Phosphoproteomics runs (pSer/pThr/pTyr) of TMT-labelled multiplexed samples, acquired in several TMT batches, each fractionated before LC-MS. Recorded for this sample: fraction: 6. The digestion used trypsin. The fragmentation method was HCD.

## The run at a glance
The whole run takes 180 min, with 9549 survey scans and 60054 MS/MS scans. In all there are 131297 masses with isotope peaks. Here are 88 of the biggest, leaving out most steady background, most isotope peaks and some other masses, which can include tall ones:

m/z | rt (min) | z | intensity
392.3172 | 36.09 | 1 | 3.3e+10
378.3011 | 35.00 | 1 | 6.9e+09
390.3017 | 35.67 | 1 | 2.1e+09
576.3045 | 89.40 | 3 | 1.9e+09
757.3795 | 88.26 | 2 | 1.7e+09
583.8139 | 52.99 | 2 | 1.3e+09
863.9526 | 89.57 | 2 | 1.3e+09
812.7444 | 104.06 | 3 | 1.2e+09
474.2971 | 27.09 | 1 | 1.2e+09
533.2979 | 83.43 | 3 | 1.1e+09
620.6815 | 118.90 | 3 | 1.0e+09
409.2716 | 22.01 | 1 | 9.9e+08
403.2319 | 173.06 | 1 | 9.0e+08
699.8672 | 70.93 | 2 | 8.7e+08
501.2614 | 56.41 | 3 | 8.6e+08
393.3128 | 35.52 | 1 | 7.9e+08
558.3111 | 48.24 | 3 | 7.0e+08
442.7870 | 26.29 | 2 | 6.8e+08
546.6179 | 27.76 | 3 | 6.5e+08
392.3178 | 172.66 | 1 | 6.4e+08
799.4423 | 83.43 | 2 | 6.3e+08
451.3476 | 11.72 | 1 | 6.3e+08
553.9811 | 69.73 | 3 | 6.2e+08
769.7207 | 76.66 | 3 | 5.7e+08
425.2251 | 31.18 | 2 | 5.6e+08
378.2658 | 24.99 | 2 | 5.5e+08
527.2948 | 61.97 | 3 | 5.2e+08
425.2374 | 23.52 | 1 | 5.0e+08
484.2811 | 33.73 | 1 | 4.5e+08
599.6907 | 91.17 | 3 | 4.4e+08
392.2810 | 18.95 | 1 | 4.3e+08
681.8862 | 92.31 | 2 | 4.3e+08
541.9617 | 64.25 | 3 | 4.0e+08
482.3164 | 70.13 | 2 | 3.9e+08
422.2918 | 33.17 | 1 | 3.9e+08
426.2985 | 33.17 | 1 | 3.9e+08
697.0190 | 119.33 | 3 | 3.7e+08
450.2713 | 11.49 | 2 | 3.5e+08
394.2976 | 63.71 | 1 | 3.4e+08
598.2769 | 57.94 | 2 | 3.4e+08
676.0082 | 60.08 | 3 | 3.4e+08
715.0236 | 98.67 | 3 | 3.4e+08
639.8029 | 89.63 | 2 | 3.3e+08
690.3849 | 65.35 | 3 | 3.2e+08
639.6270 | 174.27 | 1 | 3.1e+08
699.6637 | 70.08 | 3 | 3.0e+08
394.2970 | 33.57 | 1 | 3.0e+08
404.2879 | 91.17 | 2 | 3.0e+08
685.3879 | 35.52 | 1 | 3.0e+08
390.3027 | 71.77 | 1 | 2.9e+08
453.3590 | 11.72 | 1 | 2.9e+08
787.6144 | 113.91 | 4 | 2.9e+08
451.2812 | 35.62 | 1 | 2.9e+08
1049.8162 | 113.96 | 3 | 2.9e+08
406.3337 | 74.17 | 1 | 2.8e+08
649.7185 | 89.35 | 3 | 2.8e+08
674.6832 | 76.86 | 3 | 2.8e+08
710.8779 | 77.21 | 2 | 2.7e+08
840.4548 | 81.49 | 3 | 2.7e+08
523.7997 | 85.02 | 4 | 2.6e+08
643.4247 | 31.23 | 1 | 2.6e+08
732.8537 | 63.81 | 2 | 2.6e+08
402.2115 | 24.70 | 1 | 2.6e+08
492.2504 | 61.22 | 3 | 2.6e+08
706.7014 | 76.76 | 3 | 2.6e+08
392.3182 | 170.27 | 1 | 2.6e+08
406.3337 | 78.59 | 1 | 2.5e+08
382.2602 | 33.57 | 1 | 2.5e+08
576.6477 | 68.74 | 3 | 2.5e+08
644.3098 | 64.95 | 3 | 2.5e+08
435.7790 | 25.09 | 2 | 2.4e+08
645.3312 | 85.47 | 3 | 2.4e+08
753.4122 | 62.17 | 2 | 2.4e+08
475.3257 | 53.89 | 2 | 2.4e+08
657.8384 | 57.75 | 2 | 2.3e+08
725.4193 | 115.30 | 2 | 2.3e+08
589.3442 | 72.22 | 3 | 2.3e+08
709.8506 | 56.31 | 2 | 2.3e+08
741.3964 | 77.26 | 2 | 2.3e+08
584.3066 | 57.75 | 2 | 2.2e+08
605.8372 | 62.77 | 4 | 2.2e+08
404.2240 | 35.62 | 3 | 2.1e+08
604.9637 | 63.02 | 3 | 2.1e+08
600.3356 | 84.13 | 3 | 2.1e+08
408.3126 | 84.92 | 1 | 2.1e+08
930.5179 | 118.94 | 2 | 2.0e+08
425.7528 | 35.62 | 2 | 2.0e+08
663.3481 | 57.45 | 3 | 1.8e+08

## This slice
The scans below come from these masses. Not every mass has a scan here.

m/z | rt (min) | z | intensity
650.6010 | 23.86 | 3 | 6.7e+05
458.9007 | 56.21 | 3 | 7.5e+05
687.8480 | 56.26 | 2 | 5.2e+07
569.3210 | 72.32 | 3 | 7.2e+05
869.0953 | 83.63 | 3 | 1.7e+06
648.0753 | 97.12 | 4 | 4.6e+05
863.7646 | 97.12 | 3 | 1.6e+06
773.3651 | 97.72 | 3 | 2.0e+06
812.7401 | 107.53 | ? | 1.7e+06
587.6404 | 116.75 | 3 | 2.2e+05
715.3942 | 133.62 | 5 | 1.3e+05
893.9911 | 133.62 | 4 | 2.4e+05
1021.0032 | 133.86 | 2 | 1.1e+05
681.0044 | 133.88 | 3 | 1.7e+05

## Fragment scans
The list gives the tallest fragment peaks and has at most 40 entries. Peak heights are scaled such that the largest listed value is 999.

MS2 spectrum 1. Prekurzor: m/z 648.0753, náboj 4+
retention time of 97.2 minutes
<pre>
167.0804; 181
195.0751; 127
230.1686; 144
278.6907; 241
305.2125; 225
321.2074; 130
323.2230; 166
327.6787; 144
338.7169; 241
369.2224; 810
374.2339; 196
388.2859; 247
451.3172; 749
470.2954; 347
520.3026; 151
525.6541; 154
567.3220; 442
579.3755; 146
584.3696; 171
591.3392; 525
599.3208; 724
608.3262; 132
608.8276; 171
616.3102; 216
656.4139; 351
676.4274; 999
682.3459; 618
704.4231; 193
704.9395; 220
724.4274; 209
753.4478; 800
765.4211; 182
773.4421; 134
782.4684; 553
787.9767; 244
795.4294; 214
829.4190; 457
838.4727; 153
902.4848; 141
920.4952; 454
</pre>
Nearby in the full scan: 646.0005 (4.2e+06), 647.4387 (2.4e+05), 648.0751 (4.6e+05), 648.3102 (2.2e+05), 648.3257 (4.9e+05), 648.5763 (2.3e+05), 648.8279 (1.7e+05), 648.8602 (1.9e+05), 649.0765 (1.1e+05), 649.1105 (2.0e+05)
Peak assignments: 451.32 y(1) +K[+304.2071]; 579.38 y(2) +Q; 676.43 y(3) +P; 338.72 y(3)++; 682.35 b(3) +[+304.2071]-S[+79.9663]PL; 795.43 b(4) +I; 584.37 b(3)-H3PO4; 305.21 cleaved tag
Proposed peptides:
1) [+304.2071]-S[+79.9663]PLIESTANMENNQPQK[+304.2071]	0.90

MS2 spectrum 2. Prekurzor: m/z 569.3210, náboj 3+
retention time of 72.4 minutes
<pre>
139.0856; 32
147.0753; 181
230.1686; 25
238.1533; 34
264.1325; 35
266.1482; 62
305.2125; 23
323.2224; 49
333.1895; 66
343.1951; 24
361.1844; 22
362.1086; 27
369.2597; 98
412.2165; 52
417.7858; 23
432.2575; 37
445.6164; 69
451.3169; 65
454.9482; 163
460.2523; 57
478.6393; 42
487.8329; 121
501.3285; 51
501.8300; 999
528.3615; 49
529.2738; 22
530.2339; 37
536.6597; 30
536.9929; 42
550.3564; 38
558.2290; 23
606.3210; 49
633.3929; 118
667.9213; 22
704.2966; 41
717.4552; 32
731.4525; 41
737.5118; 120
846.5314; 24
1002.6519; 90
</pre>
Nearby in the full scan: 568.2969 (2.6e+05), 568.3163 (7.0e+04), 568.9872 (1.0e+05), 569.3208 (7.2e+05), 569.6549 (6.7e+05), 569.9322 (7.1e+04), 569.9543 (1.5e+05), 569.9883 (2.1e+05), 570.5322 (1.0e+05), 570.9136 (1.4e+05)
Peak assignments: 147.08 y(1) +Q; 343.20 y(3) +PV; 704.30 y(6) +PPS[+79.9663]; 737.51 b(1) +[+304.2071]-K[+304.2071]; 369.26 b(1)++; 417.79 b(2)++ +P; 1002.65 b(4) +PA; 501.83 b(4)++; 550.36 b(5)++ +P; 412.22 y(4)-H3PO4; 606.32 y(6)-H3PO4; 633.39 b(7)-H3PO4++; 731.45 b(9)-H3PO4++; 536.66 precursor-H3PO4+++; 266.15 int(PPA); 362.11 int(PPS[+79.9663]); 460.25 int(PPAPP); 558.23 int(PPS[+79.9663]PV); 305.21 cleaved tag; 536.99 precursor-H3PO4+++ iso1
Proposed peptides:
1) [+304.2071]-K[+304.2071]PPAPPS[+79.9663]PVQ	0.99

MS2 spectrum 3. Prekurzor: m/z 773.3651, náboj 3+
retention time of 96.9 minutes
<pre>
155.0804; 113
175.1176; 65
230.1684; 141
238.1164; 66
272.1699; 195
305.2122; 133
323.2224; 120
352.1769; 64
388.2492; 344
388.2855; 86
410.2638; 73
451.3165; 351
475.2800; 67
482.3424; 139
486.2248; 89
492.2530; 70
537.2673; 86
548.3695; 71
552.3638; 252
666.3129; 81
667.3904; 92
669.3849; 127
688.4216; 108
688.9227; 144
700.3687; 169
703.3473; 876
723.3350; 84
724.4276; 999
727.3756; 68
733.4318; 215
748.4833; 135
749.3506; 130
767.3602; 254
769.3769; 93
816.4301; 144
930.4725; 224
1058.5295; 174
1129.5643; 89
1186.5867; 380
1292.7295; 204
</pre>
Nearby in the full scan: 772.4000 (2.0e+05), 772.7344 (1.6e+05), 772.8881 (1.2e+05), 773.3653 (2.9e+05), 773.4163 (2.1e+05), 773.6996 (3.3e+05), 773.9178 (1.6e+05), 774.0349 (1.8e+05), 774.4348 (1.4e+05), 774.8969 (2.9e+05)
Peak assignments: 175.12 y(1) +R; 272.17 y(2) +P; 492.25 y(4) +GY; 703.35 y(6) +PN; 352.18 y(6)++; 816.43 y(7) +L; 930.47 y(8) +N; 1058.53 y(9) +Q; 1129.56 y(10) +A; 1186.59 y(11) +G; 727.38 y(14)++ +PGL; 486.22 b(1) +[+304.2071]-T[+79.9663]; 238.12 y(4)-NH3++; 666.31 b(3)-H2O; 767.36 precursor-H2O+++; 305.21 cleaved tag
Proposed peptides:
1) [+304.2071]-T[+79.9663]PTT[+79.9663]PGLGAQNLPNGYPR	0.55
2) [+304.2071]-T[+79.9663]PT[+79.9663]TPGLGAQNLPNGYPR	0.45

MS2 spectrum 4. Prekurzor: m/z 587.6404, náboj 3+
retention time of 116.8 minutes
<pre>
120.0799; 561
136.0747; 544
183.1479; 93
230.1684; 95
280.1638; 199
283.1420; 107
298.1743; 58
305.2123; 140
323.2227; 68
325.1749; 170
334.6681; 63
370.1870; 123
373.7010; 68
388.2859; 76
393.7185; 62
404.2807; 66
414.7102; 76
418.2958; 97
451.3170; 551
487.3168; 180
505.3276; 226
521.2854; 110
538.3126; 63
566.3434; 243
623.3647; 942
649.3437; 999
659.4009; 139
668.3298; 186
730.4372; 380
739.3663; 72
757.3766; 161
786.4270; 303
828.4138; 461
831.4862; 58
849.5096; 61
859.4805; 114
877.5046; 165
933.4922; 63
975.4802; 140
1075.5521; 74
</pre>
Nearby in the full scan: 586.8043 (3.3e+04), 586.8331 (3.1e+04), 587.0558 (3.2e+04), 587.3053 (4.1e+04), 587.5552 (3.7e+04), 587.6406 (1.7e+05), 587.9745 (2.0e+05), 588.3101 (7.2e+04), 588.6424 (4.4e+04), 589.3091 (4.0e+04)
Peak assignments: 451.32 y(1) +K[+304.2071]; 566.34 y(2) +D; 623.36 y(3) +G; 786.43 y(4) +Y; 393.72 y(4)++; 933.49 y(5) +F; 757.38 b(4); 828.41 b(5) +A; 975.48 b(6) +F; 487.32 b(2)-H3PO4; 668.33 b(3)-H2O; 659.40 b(4)-H3PO4; 739.37 b(4)-H2O; 730.44 b(5)-H3PO4; 877.50 b(6)-H3PO4; 120.08 imm(F); 136.07 imm(Y); 305.21 cleaved tag
Proposed peptides:
1) [+304.2071]-S[+79.9663]LTAAFYGDK[+304.2071]	0.75
2) [+304.2071]-SLT[+79.9663]AAFYGDK[+304.2071]	0.25

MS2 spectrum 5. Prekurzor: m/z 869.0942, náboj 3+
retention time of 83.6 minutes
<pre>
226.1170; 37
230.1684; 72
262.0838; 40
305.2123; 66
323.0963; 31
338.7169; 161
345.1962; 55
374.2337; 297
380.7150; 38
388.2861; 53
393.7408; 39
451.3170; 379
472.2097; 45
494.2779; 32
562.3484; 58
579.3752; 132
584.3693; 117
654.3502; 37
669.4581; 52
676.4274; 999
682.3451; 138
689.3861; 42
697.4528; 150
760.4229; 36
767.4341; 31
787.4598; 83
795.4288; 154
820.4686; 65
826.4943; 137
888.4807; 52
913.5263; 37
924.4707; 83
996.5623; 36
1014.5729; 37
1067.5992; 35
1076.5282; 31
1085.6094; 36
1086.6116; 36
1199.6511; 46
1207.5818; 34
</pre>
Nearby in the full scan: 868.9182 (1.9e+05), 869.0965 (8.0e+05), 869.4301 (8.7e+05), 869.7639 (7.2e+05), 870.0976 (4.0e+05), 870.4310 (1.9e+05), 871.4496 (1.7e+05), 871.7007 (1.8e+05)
Relative to scan 1, the neutral mass is about 15.99 Da heavier. Recurring here: that scan's b(3), b(4), y(1), y(2), y(3) and y(3)++.
Peak assignments: 451.32 y(1) +K[+304.2071]; 579.38 y(2) +Q; 676.43 y(3) +P; 338.72 y(3)++; 472.21 b(1) +[+304.2071]-S[+79.9663]; 682.35 b(3) +PL; 795.43 b(4) +I; 924.47 b(5) +E; 562.35 y(2)-NH3; 787.46 y(4)-NH3; 584.37 b(3)-H3PO4; 697.45 b(4)-H3PO4; 826.49 b(5)-H3PO4; 913.53 b(6)-H3PO4; 1014.57 b(7)-H3PO4; 1085.61 b(8)-H3PO4; 1199.65 b(9)-H3PO4; 654.35 a(3); 767.43 a(4); 226.12 int(QP); 262.08 int(NM[+15.9949]); 305.21 cleaved tag; 1086.61 b(8)-H3PO4 iso1
Proposed peptides:
1) [+304.2071]-S[+79.9663]PLIESTANM[+15.9949]ENNQPQK[+304.2071]	0.99

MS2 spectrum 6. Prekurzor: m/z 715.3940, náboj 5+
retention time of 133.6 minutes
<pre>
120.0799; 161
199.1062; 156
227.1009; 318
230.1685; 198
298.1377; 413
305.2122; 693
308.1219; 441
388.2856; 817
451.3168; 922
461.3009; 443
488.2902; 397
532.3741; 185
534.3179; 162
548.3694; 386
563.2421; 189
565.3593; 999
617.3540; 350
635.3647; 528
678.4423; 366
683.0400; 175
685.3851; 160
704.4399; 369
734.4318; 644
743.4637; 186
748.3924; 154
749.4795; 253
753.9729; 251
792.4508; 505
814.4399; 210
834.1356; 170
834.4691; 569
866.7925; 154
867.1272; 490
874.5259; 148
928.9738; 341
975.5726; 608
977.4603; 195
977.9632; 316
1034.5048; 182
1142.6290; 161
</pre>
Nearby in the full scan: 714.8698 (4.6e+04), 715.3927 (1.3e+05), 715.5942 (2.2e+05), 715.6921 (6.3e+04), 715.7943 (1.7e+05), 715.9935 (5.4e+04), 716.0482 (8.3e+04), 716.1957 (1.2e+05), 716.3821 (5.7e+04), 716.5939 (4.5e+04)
Peak assignments: 451.32 y(1) +K[+304.2071]; 565.36 y(2) +N; 678.44 y(3) +L; 749.48 y(4) +A; 975.57 y(6) +PE; 488.29 y(6)++; 704.44 y(7)++ +K[+304.2071]; 753.97 y(8)++ +V; 534.32 b(3) +[+304.2071]-AGT; 635.36 b(4) +T; 734.43 b(5) +V; 977.46 b(16)++; 866.79 b(19)+++ +LVK[+304.2071]; 617.35 b(4)-H2O; 1142.63 b(9)-H3PO4; 199.11 int(PE-CO); 227.10 int(PE); 298.14 int(PEA); 532.37 int(VK[+304.2071]); 120.08 imm(F); 305.21 cleaved tag; 977.96 b(16)++ iso1
Proposed peptides:
1) [+304.2071]-AGTTVPES[+79.9663]IHSFIGDGLVK[+304.2071]PEALNK[+304.2071]	0.85
2) [+304.2071]-AGTTVPESIHS[+79.9663]FIGDGLVK[+304.2071]PEALNK[+304.2071]	0.10

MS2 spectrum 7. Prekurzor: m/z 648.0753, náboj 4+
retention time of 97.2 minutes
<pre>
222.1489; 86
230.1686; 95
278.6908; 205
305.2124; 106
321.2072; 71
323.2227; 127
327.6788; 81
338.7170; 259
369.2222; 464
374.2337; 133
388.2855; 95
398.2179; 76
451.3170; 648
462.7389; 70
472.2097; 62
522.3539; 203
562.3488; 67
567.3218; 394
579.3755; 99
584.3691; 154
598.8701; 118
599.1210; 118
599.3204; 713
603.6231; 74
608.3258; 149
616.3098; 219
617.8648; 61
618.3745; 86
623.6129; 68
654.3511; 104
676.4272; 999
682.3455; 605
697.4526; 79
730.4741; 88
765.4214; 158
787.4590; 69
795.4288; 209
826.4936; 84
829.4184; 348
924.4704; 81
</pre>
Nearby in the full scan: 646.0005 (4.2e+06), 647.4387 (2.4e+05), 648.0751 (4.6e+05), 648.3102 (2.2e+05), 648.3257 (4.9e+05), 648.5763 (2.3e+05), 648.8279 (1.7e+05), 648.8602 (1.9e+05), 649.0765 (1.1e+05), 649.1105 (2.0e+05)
Same precursor as scan 1 and at about the same time. The peaks in common include that scan's b(3), b(4), y(1), y(2), y(3) and y(3)++.
Peak assignments: 451.32 y(1) +K[+304.2071]; 579.38 y(2) +Q; 676.43 y(3) +P; 338.72 y(3)++; 472.21 b(1) +[+304.2071]-S[+79.9663]; 682.35 b(3) +PL; 795.43 b(4) +I; 924.47 b(5) +E; 562.35 y(2)-NH3; 787.46 y(4)-NH3; 584.37 b(3)-H3PO4; 697.45 b(4)-H3PO4; 826.49 b(5)-H3PO4; 654.35 a(3); 305.21 cleaved tag
Proposed peptides:
1) [+304.2071]-S[+79.9663]PLIESTANMENNQPQK[+304.2071]	0.90

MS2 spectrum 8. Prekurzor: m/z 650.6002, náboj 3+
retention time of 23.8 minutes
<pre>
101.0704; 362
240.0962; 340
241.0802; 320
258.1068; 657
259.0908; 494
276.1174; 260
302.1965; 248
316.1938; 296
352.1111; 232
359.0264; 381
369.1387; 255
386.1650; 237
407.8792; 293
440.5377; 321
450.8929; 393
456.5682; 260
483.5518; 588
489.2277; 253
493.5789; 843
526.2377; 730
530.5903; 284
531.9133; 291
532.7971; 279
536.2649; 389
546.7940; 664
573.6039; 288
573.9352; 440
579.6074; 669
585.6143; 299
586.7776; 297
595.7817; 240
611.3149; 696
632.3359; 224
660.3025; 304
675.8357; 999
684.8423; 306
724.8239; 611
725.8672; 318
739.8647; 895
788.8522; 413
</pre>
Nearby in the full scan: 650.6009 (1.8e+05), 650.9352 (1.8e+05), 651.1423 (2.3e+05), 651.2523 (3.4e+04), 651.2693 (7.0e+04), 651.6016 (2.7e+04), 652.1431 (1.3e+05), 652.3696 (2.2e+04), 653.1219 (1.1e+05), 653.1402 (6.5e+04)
Peak assignments: 276.12 y(2) +QE; 258.11 y(2)-H2O; 259.09 y(2)-NH3; 386.17 y(3)-H2O; 316.19 b(3)-H3PO4++; 595.78 b(8)-H3PO4++; 660.30 b(9)-H3PO4++; 724.82 b(10)-H3PO4++; 788.85 b(11)-H3PO4++; 101.07 imm(Q)
Proposed peptides:
1) [+304.2071]-SRT[+79.9663]PSAS[+79.9663]HEEQQE	0.40
2) [+304.2071]-SRT[+79.9663]PS[+79.9663]ASHEEQQE	0.20
3) [+304.2071]-S[+79.9663]RTPSAS[+79.9663]HEEQQE	0.15
4) [+304.2071]-SRTPS[+79.9663]AS[+79.9663]HEEQQE	0.05

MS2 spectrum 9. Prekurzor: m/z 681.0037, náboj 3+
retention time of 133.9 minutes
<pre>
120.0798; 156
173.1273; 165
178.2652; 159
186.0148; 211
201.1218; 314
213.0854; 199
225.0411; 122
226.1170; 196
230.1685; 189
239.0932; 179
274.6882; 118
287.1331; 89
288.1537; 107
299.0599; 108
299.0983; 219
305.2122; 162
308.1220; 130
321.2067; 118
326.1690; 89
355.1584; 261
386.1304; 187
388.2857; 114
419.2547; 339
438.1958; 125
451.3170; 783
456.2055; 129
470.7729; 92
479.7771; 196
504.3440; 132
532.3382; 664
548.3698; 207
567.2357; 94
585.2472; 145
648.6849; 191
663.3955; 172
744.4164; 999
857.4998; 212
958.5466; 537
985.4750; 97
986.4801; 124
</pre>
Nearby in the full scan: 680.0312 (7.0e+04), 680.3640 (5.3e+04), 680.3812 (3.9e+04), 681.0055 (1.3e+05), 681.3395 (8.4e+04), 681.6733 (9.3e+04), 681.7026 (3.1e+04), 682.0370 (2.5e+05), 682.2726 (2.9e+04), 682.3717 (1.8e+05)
Peak assignments: 186.01 y(1) +S[+79.9663]; 299.10 y(2) +L; 386.13 y(3) +S; 419.25 b(1) +[+304.2071]-N; 532.34 b(2) +L; 744.42 b(4) +PD; 857.50 b(5) +I; 958.55 b(6) +T; 201.12 y(2)-H3PO4; 288.15 y(3)-H3PO4; 985.48 y(9)-H3PO4; 504.34 a(2); 213.09 int(PD); 226.12 int(PQ); 326.17 int(LPD); 355.16 int(PQE); 456.21 int(TPQE); 585.25 int(PQETE); 305.21 cleaved tag
Proposed peptides:
1) [+304.2071]-NLPDITPQETEISLS[+79.9663]	0.98

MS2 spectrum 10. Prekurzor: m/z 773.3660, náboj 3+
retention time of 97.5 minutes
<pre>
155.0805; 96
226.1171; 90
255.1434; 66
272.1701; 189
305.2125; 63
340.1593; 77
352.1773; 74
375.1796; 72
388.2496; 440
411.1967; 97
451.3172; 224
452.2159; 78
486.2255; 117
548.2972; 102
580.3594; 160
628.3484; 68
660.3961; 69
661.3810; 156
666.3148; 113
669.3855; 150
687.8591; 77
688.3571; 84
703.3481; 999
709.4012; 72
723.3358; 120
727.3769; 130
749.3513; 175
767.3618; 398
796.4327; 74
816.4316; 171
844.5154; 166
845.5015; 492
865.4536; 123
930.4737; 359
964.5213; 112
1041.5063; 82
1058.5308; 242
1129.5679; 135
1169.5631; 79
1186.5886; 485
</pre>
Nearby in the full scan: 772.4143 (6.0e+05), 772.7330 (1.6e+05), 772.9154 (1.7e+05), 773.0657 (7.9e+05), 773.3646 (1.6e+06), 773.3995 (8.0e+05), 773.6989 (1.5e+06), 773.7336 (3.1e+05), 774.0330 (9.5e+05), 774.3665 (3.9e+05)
Peak assignments: 272.17 y(2) +PR; 703.35 y(6); 352.18 y(6)++; 816.43 y(7) +L; 930.47 y(8) +N; 1058.53 y(9) +Q; 1129.57 y(10) +A; 1186.59 y(11) +G; 727.38 y(14)++ +PGL; 486.23 b(1) +[+304.2071]-T[+79.9663]; 255.14 y(2)-NH3; 1041.51 y(9)-NH3; 1169.56 y(11)-NH3; 666.31 b(3)-H2O; 767.36 precursor-H2O+++; 155.08 int(PG); 305.21 cleaved tag
Proposed peptides:
1) [+304.2071]-T[+79.9663]PTT[+79.9663]PGLGAQNLPNGYPR	0.55
2) [+304.2071]-T[+79.9663]PT[+79.9663]TPGLGAQNLPNGYPR	0.45

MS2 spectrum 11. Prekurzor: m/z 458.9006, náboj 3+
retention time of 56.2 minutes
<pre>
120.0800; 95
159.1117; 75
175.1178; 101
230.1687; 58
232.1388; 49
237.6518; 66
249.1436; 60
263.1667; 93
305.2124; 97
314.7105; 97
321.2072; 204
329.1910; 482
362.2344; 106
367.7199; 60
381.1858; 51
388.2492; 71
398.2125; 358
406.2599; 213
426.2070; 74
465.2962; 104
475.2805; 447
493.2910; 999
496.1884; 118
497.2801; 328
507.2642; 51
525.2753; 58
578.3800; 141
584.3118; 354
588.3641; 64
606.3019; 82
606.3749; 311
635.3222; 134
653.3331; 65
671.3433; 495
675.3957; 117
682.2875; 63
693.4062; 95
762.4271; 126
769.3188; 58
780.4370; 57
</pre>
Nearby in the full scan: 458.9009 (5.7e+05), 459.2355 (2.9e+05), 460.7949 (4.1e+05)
Peak assignments: 175.12 y(1) +R; 232.14 y(2) +G; 329.19 y(3) +P; 496.19 y(4) +S[+79.9663]; 682.29 y(6) +SV; 769.32 y(7) +S; 406.26 b(1) +[+304.2071]-T; 493.29 b(2) +S; 606.37 b(3) +L; 693.41 b(4) +S; 780.44 b(5) +S; 398.21 y(4)-H3PO4; 497.28 y(5)-H3PO4; 249.14 y(5)-H3PO4++; 584.31 y(6)-H3PO4; 671.34 y(7)-H3PO4; 475.28 b(2)-H2O; 588.36 b(3)-H2O; 675.40 b(4)-H2O; 762.43 b(5)-H2O; 465.30 a(2); 578.38 a(3); 305.21 cleaved tag
Proposed peptides:
1) [+304.2071]-TSLSSVS[+79.9663]PGR	0.99

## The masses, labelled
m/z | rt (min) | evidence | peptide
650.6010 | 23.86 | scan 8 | [+304.2071]-SRT[+79.9663]PSAS[+79.9663]HEEQQE (site uncertain)
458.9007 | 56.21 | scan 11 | [+304.2071]-TSLSSVS[+79.9663]PGR
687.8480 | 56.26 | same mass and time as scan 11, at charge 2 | [+304.2071]-TSLSSVS[+79.9663]PGR
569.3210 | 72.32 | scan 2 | [+304.2071]-K[+304.2071]PPAPPS[+79.9663]PVQ
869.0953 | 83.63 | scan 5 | [+304.2071]-S[+79.9663]PLIESTANM[+15.9949]ENNQPQK[+304.2071]
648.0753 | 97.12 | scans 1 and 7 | [+304.2071]-S[+79.9663]PLIESTANMENNQPQK[+304.2071]
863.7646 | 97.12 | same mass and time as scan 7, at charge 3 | [+304.2071]-S[+79.9663]PLIESTANMENNQPQK[+304.2071]
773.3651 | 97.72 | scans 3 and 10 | [+304.2071]-T[+79.9663]PTT[+79.9663]PGLGAQNLPNGYPR (site uncertain)
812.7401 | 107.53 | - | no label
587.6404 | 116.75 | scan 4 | [+304.2071]-S[+79.9663]LTAAFYGDK[+304.2071] (site uncertain)
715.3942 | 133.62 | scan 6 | [+304.2071]-AGTTVPES[+79.9663]IHSFIGDGLVK[+304.2071]PEALNK[+304.2071] (site uncertain)
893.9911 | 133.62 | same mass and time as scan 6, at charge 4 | [+304.2071]-AGTTVPES[+79.9663]IHSFIGDGLVK[+304.2071]PEALNK[+304.2071] (site uncertain)
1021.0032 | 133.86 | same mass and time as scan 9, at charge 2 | [+304.2071]-NLPDITPQETEISLS[+79.9663]
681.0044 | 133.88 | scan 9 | [+304.2071]-NLPDITPQETEISLS[+79.9663]